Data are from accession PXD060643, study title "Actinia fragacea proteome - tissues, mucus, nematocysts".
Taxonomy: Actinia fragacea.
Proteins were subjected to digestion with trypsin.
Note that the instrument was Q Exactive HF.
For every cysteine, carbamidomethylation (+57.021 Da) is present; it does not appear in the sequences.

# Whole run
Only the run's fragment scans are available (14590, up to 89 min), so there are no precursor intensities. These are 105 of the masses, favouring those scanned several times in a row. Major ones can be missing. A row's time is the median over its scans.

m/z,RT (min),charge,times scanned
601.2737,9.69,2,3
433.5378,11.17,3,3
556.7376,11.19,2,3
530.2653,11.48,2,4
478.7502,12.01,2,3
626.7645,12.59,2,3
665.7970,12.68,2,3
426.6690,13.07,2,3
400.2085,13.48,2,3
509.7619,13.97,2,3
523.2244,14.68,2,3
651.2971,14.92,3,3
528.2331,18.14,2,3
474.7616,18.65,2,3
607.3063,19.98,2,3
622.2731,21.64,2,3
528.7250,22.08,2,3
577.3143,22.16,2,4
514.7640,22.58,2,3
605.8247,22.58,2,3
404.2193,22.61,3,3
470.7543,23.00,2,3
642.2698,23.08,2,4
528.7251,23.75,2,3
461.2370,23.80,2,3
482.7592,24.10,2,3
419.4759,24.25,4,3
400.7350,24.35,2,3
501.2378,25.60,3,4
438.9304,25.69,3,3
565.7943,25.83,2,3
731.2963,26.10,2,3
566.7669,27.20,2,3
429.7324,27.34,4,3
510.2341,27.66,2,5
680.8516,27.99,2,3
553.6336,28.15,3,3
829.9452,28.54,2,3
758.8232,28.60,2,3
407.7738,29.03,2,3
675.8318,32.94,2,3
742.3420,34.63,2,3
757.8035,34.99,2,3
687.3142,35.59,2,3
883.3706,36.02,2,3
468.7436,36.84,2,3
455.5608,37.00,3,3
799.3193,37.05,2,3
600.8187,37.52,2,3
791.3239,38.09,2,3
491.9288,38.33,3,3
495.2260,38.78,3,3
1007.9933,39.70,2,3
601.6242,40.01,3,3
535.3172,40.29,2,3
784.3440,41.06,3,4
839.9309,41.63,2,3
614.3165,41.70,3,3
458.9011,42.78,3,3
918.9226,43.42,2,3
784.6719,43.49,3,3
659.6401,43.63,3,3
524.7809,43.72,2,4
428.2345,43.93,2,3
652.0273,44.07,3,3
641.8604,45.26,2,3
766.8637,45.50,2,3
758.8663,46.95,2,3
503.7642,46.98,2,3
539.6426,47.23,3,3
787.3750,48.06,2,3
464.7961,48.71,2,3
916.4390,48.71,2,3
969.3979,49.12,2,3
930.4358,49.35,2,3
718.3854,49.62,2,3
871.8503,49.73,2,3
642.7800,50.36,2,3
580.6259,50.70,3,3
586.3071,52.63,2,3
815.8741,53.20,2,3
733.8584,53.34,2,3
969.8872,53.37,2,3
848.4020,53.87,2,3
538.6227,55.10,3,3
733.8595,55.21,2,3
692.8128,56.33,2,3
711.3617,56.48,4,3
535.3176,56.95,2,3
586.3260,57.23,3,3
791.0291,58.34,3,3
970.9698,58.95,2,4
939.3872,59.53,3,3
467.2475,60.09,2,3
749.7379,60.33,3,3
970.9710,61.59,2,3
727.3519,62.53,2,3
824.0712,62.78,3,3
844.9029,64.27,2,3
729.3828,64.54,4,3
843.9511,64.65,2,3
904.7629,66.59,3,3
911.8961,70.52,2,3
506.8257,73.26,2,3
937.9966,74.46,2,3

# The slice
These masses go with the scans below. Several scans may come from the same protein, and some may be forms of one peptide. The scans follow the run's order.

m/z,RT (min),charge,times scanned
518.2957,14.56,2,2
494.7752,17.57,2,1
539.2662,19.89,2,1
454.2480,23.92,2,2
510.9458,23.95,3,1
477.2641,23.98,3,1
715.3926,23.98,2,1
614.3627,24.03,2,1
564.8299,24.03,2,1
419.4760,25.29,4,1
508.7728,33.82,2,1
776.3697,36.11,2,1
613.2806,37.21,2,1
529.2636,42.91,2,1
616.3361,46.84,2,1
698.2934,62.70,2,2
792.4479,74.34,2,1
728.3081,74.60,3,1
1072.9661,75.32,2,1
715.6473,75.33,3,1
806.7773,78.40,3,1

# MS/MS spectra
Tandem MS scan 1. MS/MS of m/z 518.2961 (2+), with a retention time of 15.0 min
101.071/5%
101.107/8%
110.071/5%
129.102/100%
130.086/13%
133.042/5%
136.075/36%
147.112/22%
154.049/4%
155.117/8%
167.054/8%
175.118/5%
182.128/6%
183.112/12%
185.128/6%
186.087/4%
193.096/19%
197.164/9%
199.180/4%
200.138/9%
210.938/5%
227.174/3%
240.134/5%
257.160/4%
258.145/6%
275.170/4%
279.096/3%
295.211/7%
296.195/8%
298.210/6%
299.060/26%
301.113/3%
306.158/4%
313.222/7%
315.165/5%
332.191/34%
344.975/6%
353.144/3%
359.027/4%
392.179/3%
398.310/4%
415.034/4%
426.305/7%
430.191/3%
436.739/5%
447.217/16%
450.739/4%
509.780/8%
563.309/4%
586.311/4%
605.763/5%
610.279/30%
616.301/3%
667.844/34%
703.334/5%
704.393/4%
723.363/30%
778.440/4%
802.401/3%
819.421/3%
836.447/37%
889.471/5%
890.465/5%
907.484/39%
Explained peaks:
- imm. Q, 101.07
- a1+, 101.11
- y1-H2O+, 129.10
- y1-NH3+, 130.09
- imm. Y, 136.08
- y1+, 147.11
- b2-H2O+, 182.13
- b2-NH3+, 183.11
- internal AL, 185.13
- internal GQ, 186.09
- internal LL-CO, 199.18
- b2+, 200.14
- internal LL, 227.17
- y2-H2O+, 257.16
- y2-NH3+, 258.15
- y2+, 275.17
- internal YD, 279.10
- b3-H2O+, 295.21
- b3-NH3+, 296.20
- internal ALL, 298.21
- internal DGQ, 301.11
- b3+, 313.22
- y3-NH3+, 315.17
- y3+, 332.19
- internal LYD, 392.18
- a4+, 398.31
- b4+, 426.31
- y4-NH3+, 430.19
- y4+, 447.22
- p-NH3++, 509.78
- y5+, 610.28
- b6+, 704.39
- y6+, 723.36
- y7-NH3+, 819.42
- y7+, 836.45
- b8+, 889.47
- y8-NH3+, 890.47
- y8+, 907.48
Putative IDs:
1. KALLYDGQK	99%

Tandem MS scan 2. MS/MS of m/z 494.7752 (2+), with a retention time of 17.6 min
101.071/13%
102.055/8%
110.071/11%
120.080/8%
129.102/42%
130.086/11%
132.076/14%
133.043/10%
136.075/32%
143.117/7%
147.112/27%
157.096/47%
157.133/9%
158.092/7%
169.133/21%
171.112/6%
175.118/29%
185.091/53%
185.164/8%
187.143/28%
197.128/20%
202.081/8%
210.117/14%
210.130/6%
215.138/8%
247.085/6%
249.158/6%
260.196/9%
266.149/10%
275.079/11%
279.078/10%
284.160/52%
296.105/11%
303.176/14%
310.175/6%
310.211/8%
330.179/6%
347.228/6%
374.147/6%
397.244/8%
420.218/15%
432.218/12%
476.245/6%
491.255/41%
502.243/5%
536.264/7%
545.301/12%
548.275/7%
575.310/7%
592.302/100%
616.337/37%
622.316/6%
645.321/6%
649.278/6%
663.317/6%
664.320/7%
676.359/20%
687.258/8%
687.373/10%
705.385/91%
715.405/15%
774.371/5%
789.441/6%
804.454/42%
Explained peaks:
- a2+, 157.10
- y1-NH3+, 158.09
- internal PV-CO, 169.13
- y1+, 175.12
- b2+, 185.09
- internal LT-CO, 187.14
- internal PV, 197.13
- internal LT, 215.14
- b3-H2O+, 266.15
- b3+, 284.16
- internal PVL, 310.21
- b4+, 397.24
- y4+, 420.22
- y5+, 491.26
- y6+, 592.30
- y7-H2O+, 687.37
- y7+, 705.39
- y8+, 804.45
Putative IDs:
1. SPVLTATSGR	99%

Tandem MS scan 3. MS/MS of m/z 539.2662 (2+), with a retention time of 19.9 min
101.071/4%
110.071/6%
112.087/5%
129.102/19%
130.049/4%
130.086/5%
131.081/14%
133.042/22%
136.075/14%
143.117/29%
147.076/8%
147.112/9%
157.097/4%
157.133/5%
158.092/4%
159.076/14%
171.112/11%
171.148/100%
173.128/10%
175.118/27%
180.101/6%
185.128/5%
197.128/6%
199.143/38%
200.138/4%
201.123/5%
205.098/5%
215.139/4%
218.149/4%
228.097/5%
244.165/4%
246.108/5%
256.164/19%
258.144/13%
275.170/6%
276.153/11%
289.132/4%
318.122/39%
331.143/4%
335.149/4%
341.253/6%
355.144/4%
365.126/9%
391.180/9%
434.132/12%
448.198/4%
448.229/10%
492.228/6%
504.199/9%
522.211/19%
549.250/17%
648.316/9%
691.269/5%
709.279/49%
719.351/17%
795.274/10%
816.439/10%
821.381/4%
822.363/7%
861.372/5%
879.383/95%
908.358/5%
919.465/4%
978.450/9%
Explained peaks:
- y1-H2O+, 129.10
- y1-NH3+, 130.09
- internal GT-CO, 131.08
- imm. C(cam), 133.04
- internal GI-CO, 143.12
- y1+, 147.11
- internal VG, 157.10
- internal GT, 159.08
- internal GI, 171.11
- a2+, 171.15
- b2+, 199.14
- b3+, 256.16
- y2-H2O+, 258.14
- y2+, 276.15
- internal GIC, 331.14
- y6++, 355.14
- y3+, 391.18
- internal CGTD, 434.13
- y4+, 492.23
- y5+, 549.25
- y6-H2O+, 691.27
- y6+, 709.28
- y7+, 822.36
- y8-H2O+, 861.37
- y8+, 879.38
- y9+, 978.45
Putative IDs:
1. VVGICGTDEK	99%

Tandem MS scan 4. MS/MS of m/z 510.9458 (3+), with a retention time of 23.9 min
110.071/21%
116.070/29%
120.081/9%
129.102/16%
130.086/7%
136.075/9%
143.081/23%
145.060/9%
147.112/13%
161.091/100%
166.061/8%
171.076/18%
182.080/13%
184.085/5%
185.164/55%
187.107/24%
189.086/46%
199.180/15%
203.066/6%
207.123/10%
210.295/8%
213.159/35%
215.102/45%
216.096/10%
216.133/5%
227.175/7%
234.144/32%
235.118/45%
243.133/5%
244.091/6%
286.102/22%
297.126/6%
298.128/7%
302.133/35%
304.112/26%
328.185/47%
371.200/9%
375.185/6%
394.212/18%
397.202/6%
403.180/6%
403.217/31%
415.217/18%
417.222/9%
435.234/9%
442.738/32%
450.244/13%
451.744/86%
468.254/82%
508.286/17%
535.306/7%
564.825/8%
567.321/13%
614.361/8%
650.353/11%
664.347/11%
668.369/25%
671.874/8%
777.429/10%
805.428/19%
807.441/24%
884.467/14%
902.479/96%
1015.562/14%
Explained peaks:
- imm. H, 110.07
- y1-H2O+, 129.10
- y1-NH3+, 130.09
- y1+, 147.11
- a2+, 161.09
- b2-H2O+, 171.08
- internal VI-CO, 185.16
- internal DV-CO, 187.11
- b2+, 189.09
- internal IL-CO, 199.18
- internal SD, 203.07
- internal PH-CO, 207.12
- internal VI, 213.16
- internal DV, 215.10
- y2-H2O+, 216.13
- internal IL, 227.18
- y2+, 234.14
- internal PH, 235.12
- b3-H2O+, 286.10
- internal SDV, 302.13
- b3+, 304.11
- internal DVI, 328.19
- y3+, 371.20
- a4+, 375.19
- y7-H2O++, 394.21
- b4+, 403.18
- y7++, 403.22
- internal SDVI, 415.22
- internal PHTV, 435.23
- y8-H2O++, 442.74
- y4-H2O+, 450.24
- y8++, 451.74
- y4+, 468.25
- y9++, 508.29
- y10++, 564.83
- y5+, 567.32
- y11++, 614.36
- y6-H2O+, 650.35
- y6+, 668.37
- y12++, 671.87
- y7+, 805.43
- y8-H2O+, 884.47
- y8+, 902.48
- y9+, 1015.56
Putative IDs:
1. TSDVILPHTVPHSK	99%

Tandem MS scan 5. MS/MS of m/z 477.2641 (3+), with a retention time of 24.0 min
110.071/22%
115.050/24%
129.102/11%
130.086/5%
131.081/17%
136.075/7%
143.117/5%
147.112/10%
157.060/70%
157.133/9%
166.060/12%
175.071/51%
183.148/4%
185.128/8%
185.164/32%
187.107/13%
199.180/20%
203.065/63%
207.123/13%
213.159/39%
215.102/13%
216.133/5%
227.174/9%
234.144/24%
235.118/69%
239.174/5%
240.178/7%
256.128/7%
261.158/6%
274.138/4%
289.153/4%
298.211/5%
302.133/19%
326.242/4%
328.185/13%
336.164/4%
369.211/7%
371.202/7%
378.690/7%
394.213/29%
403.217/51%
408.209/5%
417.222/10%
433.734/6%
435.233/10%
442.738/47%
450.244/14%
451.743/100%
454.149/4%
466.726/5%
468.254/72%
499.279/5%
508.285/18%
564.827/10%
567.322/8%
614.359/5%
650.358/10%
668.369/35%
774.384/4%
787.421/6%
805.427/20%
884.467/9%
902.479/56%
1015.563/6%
Relative to scan 4, the neutral mass is about 101.05 Da lighter. Recurring here: that scan's y7+, y7++, y8+, y8++, y9+, y9++, y10++ and y11++. Moved by the same mass: that scan's b3+ to 203.07 (b2+ here), b4+ to 302.13 (b3+ here).
Explained peaks:
- imm. H, 110.07
- y1-H2O+, 129.10
- y1-NH3+, 130.09
- y1+, 147.11
- a2+, 175.07
- internal VI-CO, 185.16
- internal DV-CO, 187.11
- internal IL-CO, 199.18
- b2+, 203.07
- internal PH-CO, 207.12
- internal VI, 213.16
- internal DV, 215.10
- y2-H2O+, 216.13
- internal IL, 227.17
- y2+, 234.14
- internal PH, 235.12
- a3+, 274.14
- b3+, 302.13
- internal VIL, 326.24
- internal DVI, 328.19
- internal PHT, 336.16
- y3+, 371.20
- y7-H2O++, 394.21
- y7++, 403.22
- internal PHTV, 435.23
- y8-H2O++, 442.74
- y4-H2O+, 450.24
- y8++, 451.74
- y4+, 468.25
- y9-H2O++, 499.28
- y9++, 508.29
- y10++, 564.83
- y5+, 567.32
- y11++, 614.36
- y6-H2O+, 650.36
- y6+, 668.37
- y7-H2O+, 787.42
- y7+, 805.43
- y8-H2O+, 884.47
- y8+, 902.48
- y9+, 1015.56
Putative IDs:
1. SDVILPHTVPHSK	99%

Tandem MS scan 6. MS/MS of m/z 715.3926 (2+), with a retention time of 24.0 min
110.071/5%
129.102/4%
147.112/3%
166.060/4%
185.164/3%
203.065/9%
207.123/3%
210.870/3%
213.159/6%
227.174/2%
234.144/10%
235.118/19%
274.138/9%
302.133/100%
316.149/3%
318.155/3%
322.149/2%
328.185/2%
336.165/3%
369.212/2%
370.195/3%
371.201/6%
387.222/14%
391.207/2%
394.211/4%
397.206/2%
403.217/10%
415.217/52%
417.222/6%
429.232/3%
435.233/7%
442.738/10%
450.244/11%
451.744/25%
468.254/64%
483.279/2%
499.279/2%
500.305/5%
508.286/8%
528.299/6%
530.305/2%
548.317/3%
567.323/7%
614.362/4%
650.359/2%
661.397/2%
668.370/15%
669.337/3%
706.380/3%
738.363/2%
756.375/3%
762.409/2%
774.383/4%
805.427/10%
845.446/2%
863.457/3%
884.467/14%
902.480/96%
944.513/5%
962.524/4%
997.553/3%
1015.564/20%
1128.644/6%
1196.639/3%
Same neutral mass as scan 5, at another charge and at about the same time. Shared peaks include that scan's y6+, y7+, y7++, y8+, y8++, y9+, y9++ and y11++.
Explained peaks:
- imm. H, 110.07
- y1-H2O+, 129.10
- y1+, 147.11
- internal VI-CO, 185.16
- b2+, 203.07
- internal PH-CO, 207.12
- internal VI, 213.16
- internal IL, 227.17
- y2+, 234.14
- internal PH, 235.12
- a3+, 274.14
- b3+, 302.13
- internal PHT-H2O, 318.16
- internal PHS, 322.15
- internal DVI, 328.19
- internal PHT, 336.17
- y3+, 371.20
- a4+, 387.22
- y7-H2O++, 394.21
- b4-H2O+, 397.21
- y7++, 403.22
- b4+, 415.22
- internal PHTV, 435.23
- y8-H2O++, 442.74
- y4-H2O+, 450.24
- y8++, 451.74
- y4+, 468.25
- y9-H2O++, 499.28
- a5+, 500.31
- y9++, 508.29
- b5+, 528.30
- y5+, 567.32
- y11++, 614.36
- y6-H2O+, 650.36
- y6+, 668.37
- p-H2O++, 706.38
- b7+, 762.41
- y7+, 805.43
- b8-H2O+, 845.45
- b8+, 863.46
- y8-H2O+, 884.47
- y8+, 902.48
- b9-H2O+, 944.51
- b9+, 962.52
- y9-H2O+, 997.55
- y9+, 1015.56
- y10+, 1128.64
- b11+, 1196.64
Putative IDs:
1. SDVILPHTVPHSK	99%

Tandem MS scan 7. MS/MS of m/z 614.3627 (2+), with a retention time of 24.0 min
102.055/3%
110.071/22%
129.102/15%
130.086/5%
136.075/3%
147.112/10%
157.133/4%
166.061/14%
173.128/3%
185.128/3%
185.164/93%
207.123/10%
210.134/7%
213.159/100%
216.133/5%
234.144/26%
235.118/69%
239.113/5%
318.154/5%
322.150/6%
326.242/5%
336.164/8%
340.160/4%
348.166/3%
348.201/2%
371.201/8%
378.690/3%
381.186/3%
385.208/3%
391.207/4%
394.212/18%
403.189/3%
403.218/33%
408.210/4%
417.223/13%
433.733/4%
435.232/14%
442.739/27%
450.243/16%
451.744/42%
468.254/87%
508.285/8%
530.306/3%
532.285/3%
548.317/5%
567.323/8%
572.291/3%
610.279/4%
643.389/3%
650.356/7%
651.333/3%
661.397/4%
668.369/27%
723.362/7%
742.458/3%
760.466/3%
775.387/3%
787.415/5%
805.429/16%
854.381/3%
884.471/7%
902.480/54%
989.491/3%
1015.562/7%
Relative to scan 5, this peptide measures about 202.06 Da lighter. Shared peaks include that scan's y5+, y6+, y7+, y7++, y8+, y8++, y9+ and y9++.
Explained peaks:
- imm. H, 110.07
- y1-H2O+, 129.10
- y1-NH3+, 130.09
- y1+, 147.11
- a2+, 185.16
- internal PH-CO, 207.12
- b2+, 213.16
- y2-H2O+, 216.13
- y2+, 234.14
- internal PH, 235.12
- internal HT, 239.11
- internal PHT-H2O, 318.15
- internal PHS, 322.15
- b3+, 326.24
- internal PHT, 336.16
- internal LPH, 348.20
- y3+, 371.20
- y7-H2O++, 394.21
- y7++, 403.22
- internal PHTV, 435.23
- y8-H2O++, 442.74
- y4-H2O+, 450.24
- y8++, 451.74
- y4+, 468.25
- y9++, 508.29
- internal PHTVP, 532.29
- y5+, 567.32
- b6-H2O+, 643.39
- y6-H2O+, 650.36
- b6+, 661.40
- y6+, 668.37
- b7-H2O+, 742.46
- b7+, 760.47
- y7-H2O+, 787.42
- y7+, 805.43
- y8-H2O+, 884.47
- y8+, 902.48
- y9+, 1015.56
Putative IDs:
1. VILPHTVPHSK	99%

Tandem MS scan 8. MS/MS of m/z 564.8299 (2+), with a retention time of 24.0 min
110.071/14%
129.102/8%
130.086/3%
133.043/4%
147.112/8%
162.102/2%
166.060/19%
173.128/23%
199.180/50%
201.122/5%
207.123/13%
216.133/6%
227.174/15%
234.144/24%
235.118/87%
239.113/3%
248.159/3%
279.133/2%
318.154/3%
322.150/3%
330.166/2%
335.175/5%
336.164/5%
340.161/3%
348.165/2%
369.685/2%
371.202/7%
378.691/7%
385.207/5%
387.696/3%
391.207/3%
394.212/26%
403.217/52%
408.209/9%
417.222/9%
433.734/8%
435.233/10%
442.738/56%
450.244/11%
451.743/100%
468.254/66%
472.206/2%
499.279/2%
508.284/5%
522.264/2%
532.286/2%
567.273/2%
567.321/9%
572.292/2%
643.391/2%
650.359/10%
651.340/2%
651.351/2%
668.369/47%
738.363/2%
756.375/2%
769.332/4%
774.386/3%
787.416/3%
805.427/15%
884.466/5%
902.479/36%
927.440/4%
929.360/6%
Compared with scan 7, the neutral mass is about 99.07 Da lighter. The peaks in common include that scan's y4+, y5+, y6+, y7+, y7++, y8+, y8++ and y9++. Shifted by that mass: that scan's b3+ to 227.17 (b2+ here).
Explained peaks:
- imm. H, 110.07
- y1-H2O+, 129.10
- y1-NH3+, 130.09
- y1+, 147.11
- internal TV-CO, 173.13
- a2+, 199.18
- internal TV, 201.12
- internal PH-CO, 207.12
- y2-H2O+, 216.13
- b2+, 227.17
- y2+, 234.14
- internal PH, 235.12
- internal HT, 239.11
- internal PHT-H2O, 318.15
- internal PHS, 322.15
- internal PHT, 336.16
- y3+, 371.20
- y7-H2O++, 394.21
- y7++, 403.22
- internal PHTV, 435.23
- y8-H2O++, 442.74
- y4-H2O+, 450.24
- y8++, 451.74
- y4+, 468.25
- y9-H2O++, 499.28
- y9++, 508.28
- internal PHTVP, 532.29
- y5+, 567.32
- b6-H2O+, 643.39
- y6-H2O+, 650.36
- y6-NH3+, 651.34
- y6+, 668.37
- y7-H2O+, 787.42
- y7+, 805.43
- y8-H2O+, 884.47
- y8+, 902.48
Putative IDs:
1. ILPHTVPHSK	99%

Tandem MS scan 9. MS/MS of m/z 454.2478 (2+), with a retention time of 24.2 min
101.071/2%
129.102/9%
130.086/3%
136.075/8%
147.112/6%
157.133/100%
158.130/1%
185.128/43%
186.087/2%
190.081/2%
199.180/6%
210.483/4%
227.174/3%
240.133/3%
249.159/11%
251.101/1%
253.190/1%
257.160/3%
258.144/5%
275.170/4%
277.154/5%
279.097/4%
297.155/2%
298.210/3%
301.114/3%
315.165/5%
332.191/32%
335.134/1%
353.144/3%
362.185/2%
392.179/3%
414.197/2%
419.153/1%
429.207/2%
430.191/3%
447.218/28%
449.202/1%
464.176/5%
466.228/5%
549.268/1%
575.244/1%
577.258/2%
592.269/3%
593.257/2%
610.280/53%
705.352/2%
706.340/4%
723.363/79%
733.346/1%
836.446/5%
Compared with scan 1, this peptide measures about 128.10 Da lighter. Recurring here: that scan's y1+, y2+, y3+, y4+, y5+, y6+ and y7+. Shifted by that mass: scan 1's b3+ to 185.13 (b2+ here), b4+ to 298.21 (b3+ here).
Explained peaks:
- imm. Q, 101.07
- y1-H2O+, 129.10
- y1-NH3+, 130.09
- imm. Y, 136.08
- y1+, 147.11
- a2+, 157.13
- b2+, 185.13
- internal GQ, 186.09
- internal LL-CO, 199.18
- internal LL, 227.17
- internal LY-CO, 249.16
- internal YD-CO, 251.10
- y2-H2O+, 257.16
- y2-NH3+, 258.14
- y2+, 275.17
- internal LY, 277.15
- internal YD, 279.10
- b3+, 298.21
- internal DGQ, 301.11
- y3-NH3+, 315.17
- y3+, 332.19
- y6++, 362.19
- internal LYD, 392.18
- y4-H2O+, 429.21
- y4-NH3+, 430.19
- y4+, 447.22
- internal LYDG, 449.20
- internal YDGQ, 464.18
- y5-H2O+, 592.27
- y5-NH3+, 593.26
- y5+, 610.28
- y6-H2O+, 705.35
- y6-NH3+, 706.34
- y6+, 723.36
- y7+, 836.45
Putative IDs:
1. ALLYDGQK	99%

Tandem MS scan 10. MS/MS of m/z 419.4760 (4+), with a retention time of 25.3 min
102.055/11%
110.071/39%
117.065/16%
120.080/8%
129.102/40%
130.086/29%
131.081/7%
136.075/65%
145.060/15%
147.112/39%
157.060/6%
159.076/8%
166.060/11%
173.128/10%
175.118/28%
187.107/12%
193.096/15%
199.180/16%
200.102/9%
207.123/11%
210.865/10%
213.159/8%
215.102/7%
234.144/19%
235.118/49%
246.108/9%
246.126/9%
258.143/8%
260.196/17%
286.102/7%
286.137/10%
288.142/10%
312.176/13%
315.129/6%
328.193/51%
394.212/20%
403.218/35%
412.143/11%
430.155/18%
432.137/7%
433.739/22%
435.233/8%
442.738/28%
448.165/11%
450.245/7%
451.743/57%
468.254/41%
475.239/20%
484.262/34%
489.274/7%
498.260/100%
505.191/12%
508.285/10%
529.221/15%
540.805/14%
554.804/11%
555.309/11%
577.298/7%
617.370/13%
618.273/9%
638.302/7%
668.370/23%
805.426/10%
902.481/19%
Relative to scan 4, this peptide measures about 144.06 Da heavier. Shared peaks include scan 4's y2+, y4+, y6+, y7+, y7++, y8+, y8++ and y9++. Shifted by that mass: scan 4's b3+ to 448.17 (b5+ here).
Explained peaks:
- imm. H, 110.07
- a2+, 117.07
- y1-H2O+, 129.10
- y1-NH3+, 130.09
- b2+, 145.06
- y1+, 147.11
- y2+, 234.14
- b3+, 246.11
- b4-H2O+, 315.13
- y7-H2O++, 394.21
- y7++, 403.22
- b5-H2O+, 430.16
- internal PHTV, 435.23
- y8-H2O++, 442.74
- b5+, 448.17
- y4-H2O+, 450.25
- y8++, 451.74
- y4+, 468.25
- y9++, 508.29
- b6-H2O+, 529.22
- y6+, 668.37
- y7+, 805.43
- y8+, 902.48
Putative IDs:
1. SGTSDVILPHTVPHSK	99%

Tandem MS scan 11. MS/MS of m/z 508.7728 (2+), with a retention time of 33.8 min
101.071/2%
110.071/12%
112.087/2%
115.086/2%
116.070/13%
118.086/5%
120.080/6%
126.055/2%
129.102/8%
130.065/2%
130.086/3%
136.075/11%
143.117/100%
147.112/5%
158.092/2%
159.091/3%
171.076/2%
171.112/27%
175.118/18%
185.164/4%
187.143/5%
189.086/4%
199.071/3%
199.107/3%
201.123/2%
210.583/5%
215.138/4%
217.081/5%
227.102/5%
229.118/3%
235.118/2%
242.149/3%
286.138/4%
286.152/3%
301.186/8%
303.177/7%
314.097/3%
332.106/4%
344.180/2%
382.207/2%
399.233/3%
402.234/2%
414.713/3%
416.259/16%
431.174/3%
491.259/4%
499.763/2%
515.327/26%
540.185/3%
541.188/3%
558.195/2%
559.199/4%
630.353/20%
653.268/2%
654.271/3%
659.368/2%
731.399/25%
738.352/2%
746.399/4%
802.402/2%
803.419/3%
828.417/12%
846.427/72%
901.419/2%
Explained peaks:
- imm. Q, 101.07
- imm. R-NH3, 112.09
- a2+, 143.12
- y1-NH3+, 158.09
- b2+, 171.11
- y1+, 175.12
- internal DT-CO, 189.09
- internal DT-H2O, 199.07
- internal ID-CO, 201.12
- internal DT, 217.08
- internal ID, 229.12
- internal LQ, 242.15
- b3+, 286.14
- y2-NH3+, 286.15
- y2+, 303.18
- internal DTD-H2O, 314.10
- internal DTD, 332.11
- y3-NH3+, 399.23
- y7-H2O++, 414.71
- y3+, 416.26
- internal DTDV, 431.17
- p-H2O++, 499.76
- y4+, 515.33
- y5+, 630.35
- y6+, 731.40
- y7-H2O+, 828.42
- y7+, 846.43
Putative IDs:
1. GIDTDVLQR	99%

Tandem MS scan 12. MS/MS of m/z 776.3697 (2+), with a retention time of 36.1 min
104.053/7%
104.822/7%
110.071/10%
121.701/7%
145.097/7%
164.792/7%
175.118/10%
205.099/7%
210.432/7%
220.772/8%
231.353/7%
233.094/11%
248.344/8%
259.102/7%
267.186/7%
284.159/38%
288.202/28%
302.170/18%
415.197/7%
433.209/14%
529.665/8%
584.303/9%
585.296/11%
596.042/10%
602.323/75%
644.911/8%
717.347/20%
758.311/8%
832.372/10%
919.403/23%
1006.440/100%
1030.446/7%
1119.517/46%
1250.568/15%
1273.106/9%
Explained peaks:
- imm. M, 104.05
- y1+, 175.12
- internal TM-CO, 205.10
- internal TM, 233.09
- b3-H2O+, 284.16
- b3+, 302.17
- b4-H2O+, 415.20
- b4+, 433.21
- y6-NH3+, 585.30
- y6+, 602.32
- y7+, 717.35
- y8+, 832.37
- y9+, 919.40
- y10+, 1006.44
- y11+, 1119.52
- y12+, 1250.57
Putative IDs:
1. LSTMLSSDDPTASAR	99%

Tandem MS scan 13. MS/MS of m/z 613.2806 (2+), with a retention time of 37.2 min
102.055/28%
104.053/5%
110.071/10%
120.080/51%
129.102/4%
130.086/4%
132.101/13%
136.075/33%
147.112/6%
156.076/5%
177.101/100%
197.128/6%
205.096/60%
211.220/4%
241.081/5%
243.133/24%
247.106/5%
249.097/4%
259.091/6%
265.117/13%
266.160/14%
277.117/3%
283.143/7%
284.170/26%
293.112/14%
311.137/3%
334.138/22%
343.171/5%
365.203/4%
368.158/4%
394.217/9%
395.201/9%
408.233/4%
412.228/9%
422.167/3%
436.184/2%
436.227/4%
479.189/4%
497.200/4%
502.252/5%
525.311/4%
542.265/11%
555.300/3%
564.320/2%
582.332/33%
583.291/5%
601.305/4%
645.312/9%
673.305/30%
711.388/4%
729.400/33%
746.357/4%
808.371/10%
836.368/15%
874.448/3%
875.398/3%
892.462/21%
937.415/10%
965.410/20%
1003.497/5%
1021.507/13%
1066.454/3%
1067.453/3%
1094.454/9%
Explained peaks:
- imm. E, 102.06
- imm. M, 104.05
- y1+, 132.10
- imm. Y, 136.08
- y2-H2O+, 243.13
- b3+, 343.17
- b5+, 542.27
- a6+, 645.31
- b6+, 673.31
- a7+, 808.37
- b7+, 836.37
- a8+, 937.42
- b8+, 965.41
- a9+, 1066.45
- a9+ 13C, 1067.45
- b9+, 1094.45
Putative IDs:
1. RADQAMYEEL	99%

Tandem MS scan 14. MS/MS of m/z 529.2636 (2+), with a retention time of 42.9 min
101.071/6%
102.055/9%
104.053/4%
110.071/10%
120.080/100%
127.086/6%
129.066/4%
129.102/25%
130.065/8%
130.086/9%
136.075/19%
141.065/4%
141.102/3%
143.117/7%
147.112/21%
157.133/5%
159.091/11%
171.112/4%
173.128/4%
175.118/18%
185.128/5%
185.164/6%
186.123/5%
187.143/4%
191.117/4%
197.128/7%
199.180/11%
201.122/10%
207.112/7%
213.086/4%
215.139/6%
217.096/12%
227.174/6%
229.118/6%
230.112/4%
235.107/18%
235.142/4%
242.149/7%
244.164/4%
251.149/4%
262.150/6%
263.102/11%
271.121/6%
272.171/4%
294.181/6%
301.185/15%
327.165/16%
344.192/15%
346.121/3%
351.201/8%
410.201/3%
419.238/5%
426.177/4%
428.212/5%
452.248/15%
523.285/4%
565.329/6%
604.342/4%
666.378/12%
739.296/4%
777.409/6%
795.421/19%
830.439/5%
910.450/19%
Explained peaks:
- imm. E, 102.06
- imm. F, 120.08
- y1-H2O+, 129.10
- y1-NH3+, 130.09
- y1+, 147.11
- internal TL-CO, 187.14
- internal TL-H2O, 197.13
- internal TL, 215.14
- a2+, 235.11
- b2+, 263.10
- y2+, 294.18
- internal DET, 346.12
- y3+, 351.20
- y4+, 452.25
- y5+, 565.33
- y6+, 666.38
- y7-H2O+, 777.41
- y7+, 795.42
- y8+, 910.45
Putative IDs:
1. FDETLTGFK	99%

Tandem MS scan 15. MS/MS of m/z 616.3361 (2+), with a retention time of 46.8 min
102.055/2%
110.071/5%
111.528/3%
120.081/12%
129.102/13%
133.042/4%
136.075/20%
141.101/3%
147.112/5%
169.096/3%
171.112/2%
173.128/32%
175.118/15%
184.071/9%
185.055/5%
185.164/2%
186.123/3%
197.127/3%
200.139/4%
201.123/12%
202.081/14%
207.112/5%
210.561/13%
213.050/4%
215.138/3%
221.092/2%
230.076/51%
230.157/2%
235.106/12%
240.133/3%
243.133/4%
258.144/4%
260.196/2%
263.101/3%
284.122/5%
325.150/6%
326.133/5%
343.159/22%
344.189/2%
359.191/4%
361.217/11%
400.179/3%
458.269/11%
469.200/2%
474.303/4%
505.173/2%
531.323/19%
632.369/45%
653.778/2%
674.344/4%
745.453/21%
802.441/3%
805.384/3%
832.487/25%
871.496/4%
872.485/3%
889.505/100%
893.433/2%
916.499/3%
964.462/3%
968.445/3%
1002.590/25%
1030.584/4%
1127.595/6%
Explained peaks:
- internal LG, 171.11
- internal SI-CO, 173.13
- y1+, 175.12
- internal IT-H2O, 197.13
- internal SI, 201.12
- a2+, 202.08
- b2-NH3+, 213.05
- internal IT, 215.14
- b2+, 230.08
- internal LGS-H2O, 240.13
- internal LGS, 258.14
- b3-H2O+, 325.15
- b3-NH3+, 326.13
- b3+, 343.16
- y3-NH3+, 344.19
- internal GSIT, 359.19
- y3+, 361.22
- b4+, 400.18
- b5-H2O+, 469.20
- y4+, 474.30
- y5+, 531.32
- y6+, 632.37
- y7+, 745.45
- y8+, 832.49
- y9-H2O+, 871.50
- y9-NH3+, 872.49
- y9+, 889.51
- y10+, 1002.59
Putative IDs:
1. NDLGSITGISVR	99%

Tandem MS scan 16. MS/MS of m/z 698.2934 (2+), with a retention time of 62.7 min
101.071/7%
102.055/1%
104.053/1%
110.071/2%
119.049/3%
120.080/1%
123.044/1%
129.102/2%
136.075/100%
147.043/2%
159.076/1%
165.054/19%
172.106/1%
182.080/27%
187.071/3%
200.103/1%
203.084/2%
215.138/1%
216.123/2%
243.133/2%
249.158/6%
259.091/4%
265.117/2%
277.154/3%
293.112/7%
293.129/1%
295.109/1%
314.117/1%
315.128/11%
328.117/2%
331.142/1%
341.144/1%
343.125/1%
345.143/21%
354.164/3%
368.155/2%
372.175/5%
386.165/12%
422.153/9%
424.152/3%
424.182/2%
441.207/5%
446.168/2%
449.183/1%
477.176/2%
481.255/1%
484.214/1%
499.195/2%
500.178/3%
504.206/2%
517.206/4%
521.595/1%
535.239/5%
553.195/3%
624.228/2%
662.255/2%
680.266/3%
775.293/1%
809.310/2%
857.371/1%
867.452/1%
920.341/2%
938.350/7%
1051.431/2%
Explained peaks:
- imm. Q, 101.07
- imm. E, 102.06
- imm. M, 104.05
- imm. Y, 136.08
- a2+, 159.08
- internal QA-CO, 172.11
- y1+, 182.08
- b2+, 187.07
- internal QA, 200.10
- internal AM, 203.08
- internal EL-CO, 215.14
- internal EL, 243.13
- internal LY-CO, 249.16
- internal EE, 259.09
- internal YE-CO, 265.12
- internal LY, 277.15
- internal YE, 293.11
- internal MY, 295.11
- b3+, 315.13
- internal QAM, 331.14
- y2+, 345.14
- internal EEL-H2O, 354.16
- b4-H2O+, 368.16
- internal EEL, 372.18
- b4+, 386.17
- internal YEE, 422.15
- internal MYE, 424.15
- internal DQAM, 446.17
- b5-H2O+, 499.20
- b5-NH3+, 500.18
- b5+, 517.21
- internal YEEL, 535.24
- internal MYEE, 553.20
- b6-H2O+, 662.26
- b6+, 680.27
- b7+, 809.31
- b8-H2O+, 920.34
- b8+, 938.35
- b9+, 1051.43
Putative IDs:
1. ADQAMYEELYY	99%

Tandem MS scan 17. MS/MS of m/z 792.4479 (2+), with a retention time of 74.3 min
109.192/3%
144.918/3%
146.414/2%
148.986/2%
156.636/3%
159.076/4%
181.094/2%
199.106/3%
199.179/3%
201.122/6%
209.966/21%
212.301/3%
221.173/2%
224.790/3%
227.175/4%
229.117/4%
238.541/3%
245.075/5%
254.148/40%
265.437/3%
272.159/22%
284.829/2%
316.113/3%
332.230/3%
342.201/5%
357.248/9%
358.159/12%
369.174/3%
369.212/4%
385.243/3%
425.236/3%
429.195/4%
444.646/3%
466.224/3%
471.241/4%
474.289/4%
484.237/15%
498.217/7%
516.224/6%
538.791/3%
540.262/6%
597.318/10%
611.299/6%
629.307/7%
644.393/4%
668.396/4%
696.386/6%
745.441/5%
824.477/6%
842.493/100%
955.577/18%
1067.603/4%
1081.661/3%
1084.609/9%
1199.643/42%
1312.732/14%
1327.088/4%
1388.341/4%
Explained peaks:
- b2+, 159.08
- internal PT-H2O, 181.09
- internal PT, 199.11
- internal LI-CO, 199.18
- internal SL, 201.12
- internal LI, 227.18
- internal ID, 229.12
- internal DE, 245.08
- b3-H2O+, 254.15
- b3+, 272.16
- internal LID, 342.20
- a4+, 357.25
- internal IDE, 358.16
- internal IPTG, 369.21
- b4+, 385.24
- internal LIDE, 471.24
- y4+, 474.29
- internal PTGLD, 484.24
- internal PTGLDL, 597.32
- b6-H2O+, 611.30
- b6+, 629.31
- y6+, 644.39
- y7+, 745.44
- y8-H2O+, 824.48
- y8+, 842.49
- y9+, 955.58
- y10-NH3+, 1067.60
- y10+, 1084.61
- y11+, 1199.64
- y12+, 1312.73
Putative IDs:
1. ASLIDEIPTGLDLVK	99%

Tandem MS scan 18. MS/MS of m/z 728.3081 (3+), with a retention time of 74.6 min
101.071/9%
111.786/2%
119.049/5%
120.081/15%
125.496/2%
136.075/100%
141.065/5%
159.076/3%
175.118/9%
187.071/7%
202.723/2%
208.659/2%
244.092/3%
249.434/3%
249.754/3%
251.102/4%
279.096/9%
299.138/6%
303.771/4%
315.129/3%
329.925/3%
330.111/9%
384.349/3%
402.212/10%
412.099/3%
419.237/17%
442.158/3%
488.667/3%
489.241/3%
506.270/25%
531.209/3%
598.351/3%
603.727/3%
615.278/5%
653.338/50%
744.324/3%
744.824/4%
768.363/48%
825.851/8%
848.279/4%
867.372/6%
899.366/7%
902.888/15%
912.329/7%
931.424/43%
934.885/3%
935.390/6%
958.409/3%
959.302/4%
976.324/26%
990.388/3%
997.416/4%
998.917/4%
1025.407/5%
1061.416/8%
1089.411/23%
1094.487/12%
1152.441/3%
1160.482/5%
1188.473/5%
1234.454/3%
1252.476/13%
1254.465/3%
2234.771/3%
Explained peaks:
- imm. Q, 101.07
- imm. F, 120.08
- imm. Y, 136.08
- a2+, 159.08
- y1+, 175.12
- b2+, 187.07
- internal DQ, 244.09
- internal YD-CO, 251.10
- internal YD, 279.10
- b3+, 315.13
- y3-NH3+, 402.21
- y3+, 419.24
- internal YYD, 442.16
- y4-NH3+, 489.24
- y4+, 506.27
- y5+, 653.34
- y11++, 744.32
- y11++ 13C, 744.82
- y6+, 768.36
- y12++, 825.85
- y13-CH4SO++, 867.37
- y13++, 899.37
- y14-CH4SO++, 902.89
- b8-CH4SO+, 912.33
- y7+, 931.42
- y14++, 934.89
- y14++ 13C, 935.39
- b8-NH3+, 959.30
- b8+, 976.32
- y15++, 998.92
- b9-CH4SO+, 1025.41
- a9+, 1061.42
- b9+, 1089.41
- y8+, 1094.49
- b10-CH4SO+, 1188.47
- b10-H2O+, 1234.45
- b10+, 1252.48
Putative IDs:
1. ADQAM[Oxidation]YEELYYDFSPFR + a sodium ion in place of a proton (+21.982 Da) (site open)	90%

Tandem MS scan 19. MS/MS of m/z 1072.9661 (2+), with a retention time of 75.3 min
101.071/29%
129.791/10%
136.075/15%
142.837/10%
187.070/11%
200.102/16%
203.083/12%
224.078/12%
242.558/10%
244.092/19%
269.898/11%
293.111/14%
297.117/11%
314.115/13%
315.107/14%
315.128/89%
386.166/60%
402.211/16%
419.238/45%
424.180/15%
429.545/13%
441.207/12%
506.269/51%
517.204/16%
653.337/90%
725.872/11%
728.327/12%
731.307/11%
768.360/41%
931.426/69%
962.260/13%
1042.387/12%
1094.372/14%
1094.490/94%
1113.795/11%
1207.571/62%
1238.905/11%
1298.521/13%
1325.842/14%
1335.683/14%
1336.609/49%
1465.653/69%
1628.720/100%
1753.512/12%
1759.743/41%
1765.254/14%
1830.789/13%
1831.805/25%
Relative to scan 16, the neutral mass is about 749.35 Da heavier. Shared peaks include scan 16's b2+, b3+, b4+ and b5+. Moved by the same mass: that scan's y1+ to 931.43 (y7+ here), y2+ to 1094.49 (y8+ here).
Explained peaks:
- imm. Q, 101.07
- imm. Y, 136.08
- b2+, 187.07
- internal QA, 200.10
- internal AM, 203.08
- internal DQ, 244.09
- internal YE, 293.11
- b3-H2O+, 297.12
- b3+, 315.13
- b4+, 386.17
- y3-NH3+, 402.21
- y3+, 419.24
- y4+, 506.27
- b5+, 517.20
- y5+, 653.34
- y6+, 768.36
- y7+, 931.43
- y8+, 1094.49
- y9+, 1207.57
- y10+, 1336.61
- y11+, 1465.65
- y12+, 1628.72
- y13+, 1759.74
- y14+, 1830.79
- y14+ 13C, 1831.81
Putative IDs:
1. ADQAMYEELYYDFSPFR	99%

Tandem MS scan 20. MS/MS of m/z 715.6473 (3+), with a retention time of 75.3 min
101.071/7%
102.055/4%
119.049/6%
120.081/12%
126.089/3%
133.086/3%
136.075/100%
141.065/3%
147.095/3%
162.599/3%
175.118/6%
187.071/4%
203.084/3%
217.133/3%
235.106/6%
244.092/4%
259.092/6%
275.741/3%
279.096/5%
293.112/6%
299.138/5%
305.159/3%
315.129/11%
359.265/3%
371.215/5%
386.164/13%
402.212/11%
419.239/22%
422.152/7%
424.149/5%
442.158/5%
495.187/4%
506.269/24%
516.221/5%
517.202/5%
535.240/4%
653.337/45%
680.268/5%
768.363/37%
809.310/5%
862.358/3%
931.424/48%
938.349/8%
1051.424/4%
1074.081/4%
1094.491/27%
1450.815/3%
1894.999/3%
Same neutral mass as scan 19, at another charge and at about the same time. Recurring here: scan 19's b4+, b5+, y3+, y4+, y5+, y6+, y7+ and y8+.
Explained peaks:
- imm. Q, 101.07
- imm. E, 102.06
- imm. F, 120.08
- imm. Y, 136.08
- y1+, 175.12
- b2+, 187.07
- internal AM, 203.08
- internal FS, 235.11
- internal DQ, 244.09
- internal EE, 259.09
- internal YD, 279.10
- internal YE, 293.11
- y2-NH3+, 305.16
- b3+, 315.13
- b4+, 386.16
- y3-NH3+, 402.21
- y3+, 419.24
- internal YEE, 422.15
- internal MYE, 424.15
- internal YYD, 442.16
- internal AMYE, 495.19
- y4+, 506.27
- b5+, 517.20
- internal YEEL, 535.24
- y5+, 653.34
- b6+, 680.27
- y6+, 768.36
- b7+, 809.31
- y7+, 931.42
- b8+, 938.35
- b9+, 1051.42
- y8+, 1094.49
Putative IDs:
1. ADQAMYEELYYDFSPFR	99%

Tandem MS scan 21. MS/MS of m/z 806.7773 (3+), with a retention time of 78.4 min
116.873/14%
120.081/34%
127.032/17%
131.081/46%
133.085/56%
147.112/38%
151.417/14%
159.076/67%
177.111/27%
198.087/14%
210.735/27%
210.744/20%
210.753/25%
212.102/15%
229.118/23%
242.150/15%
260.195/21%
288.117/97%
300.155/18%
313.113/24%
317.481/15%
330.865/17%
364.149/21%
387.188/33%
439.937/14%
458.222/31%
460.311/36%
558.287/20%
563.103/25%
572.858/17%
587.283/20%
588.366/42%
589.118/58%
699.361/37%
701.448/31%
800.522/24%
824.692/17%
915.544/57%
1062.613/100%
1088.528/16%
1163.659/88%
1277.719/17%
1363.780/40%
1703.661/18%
Explained peaks:
- imm. F, 120.08
- a2+, 131.08
- y1+, 147.11
- b2+, 159.08
- internal EV, 229.12
- internal LQ, 242.15
- y2+, 260.20
- b3+, 288.12
- internal AEV, 300.16
- internal TFD, 364.15
- b4+, 387.19
- b5+, 458.22
- y4+, 460.31
- y5+, 588.37
- b8+, 699.36
- y6+, 701.45
- y7+, 800.52
- y8+, 915.54
- y9+, 1062.61
- y10+, 1163.66
- y12+, 1363.78
Putative IDs:
1. SAEVAGAIIDGASLTFDVLQTVLK	99%

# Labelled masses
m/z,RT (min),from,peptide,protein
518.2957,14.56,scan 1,KALLYDGQK,DELTA-actitoxin-Afr1c (A0A515MEN7)
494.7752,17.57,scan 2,SPVLTATSGR,Metalloendopeptidase (A0A6P8H7W8)
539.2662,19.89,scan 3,VVGICGTDEK,15-oxoprostaglandin 13-reductase (A0A6P8IL17)
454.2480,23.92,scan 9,ALLYDGQK,DELTA-actitoxin-Afr1c (A0A515MEN7)
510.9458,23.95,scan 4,TSDVILPHTVPHSK,DELTA-actitoxin-Afr1c (A0A515MEN7)
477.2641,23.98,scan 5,SDVILPHTVPHSK,DELTA-actitoxin-Afr1c (A0A515MEN7)
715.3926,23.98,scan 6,SDVILPHTVPHSK,DELTA-actitoxin-Afr1c (A0A515MEN7)
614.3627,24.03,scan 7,VILPHTVPHSK,DELTA-actitoxin-Afr1c (A0A515MEN7)
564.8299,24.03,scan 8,ILPHTVPHSK,DELTA-actitoxin-Afr1c (A0A515MEN7)
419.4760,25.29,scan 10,SGTSDVILPHTVPHSK,DELTA-actitoxin-Afr1c (A0A515MEN7)
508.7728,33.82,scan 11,GIDTDVLQR,Metalloendopeptidase (A0A6P8ID79)
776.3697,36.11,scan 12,LSTMLSSDDPTASAR,Eukaryotic translation initiation factor 3 subunit M (A0A6P8IRN8)
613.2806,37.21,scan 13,RADQAMYEEL,DELTA-actitoxin-Afr1c (A0A515MEN7)
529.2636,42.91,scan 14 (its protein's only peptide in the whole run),FDETLTGFK,"Glucose 1,6-bisphosphate synthase-like (A0A6P8J1Q0) (rests on one peptide)"
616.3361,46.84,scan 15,NDLGSITGISVR,Metalloendopeptidase (A0A6P8ID79)
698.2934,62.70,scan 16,ADQAMYEELYY,DELTA-actitoxin-Afr1c (A0A515MEN7)
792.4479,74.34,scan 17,ASLIDEIPTGLDLVK,Eukaryotic translation initiation factor 3 subunit M (A0A6P8IRN8)
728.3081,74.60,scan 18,ADQAM[Oxidation]YEELYYDFSPFR + a sodium ion in place of a proton (+21.982 Da) (site open),DELTA-actitoxin-Afr1c (A0A515MEN7)
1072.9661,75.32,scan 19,ADQAMYEELYYDFSPFR,DELTA-actitoxin-Afr1c (A0A515MEN7)
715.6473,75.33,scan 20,ADQAMYEELYYDFSPFR,DELTA-actitoxin-Afr1c (A0A515MEN7)
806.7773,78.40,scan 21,SAEVAGAIIDGASLTFDVLQTVLK,DELTA-actitoxin-Afr1c (A0A515MEN7)

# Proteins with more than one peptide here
- Scans 1, 4, 5, 6, 7, 8, 9, 10, 13, 16, 18, 19, 20 and 21: 11 peptides of DELTA-actitoxin-Afr1c (A0A515MEN7, Actinia fragacea). These scans cover residues 1-24, 54-77 and 127-144 of its 179 residues.
- Scans 11 and 15: 2 peptides of Metalloendopeptidase (LOC116298854, A0A6P8ID79, Actinia tenebrosa). These scans cover residues 151-159 and 389-400 of its 450 residues.
- Scans 12 and 17: 2 peptides of Eukaryotic translation initiation factor 3 subunit M (LOC116304035, A0A6P8IRN8, Actinia tenebrosa). These scans cover residues 89-103 and 135-149 of its 378 residues.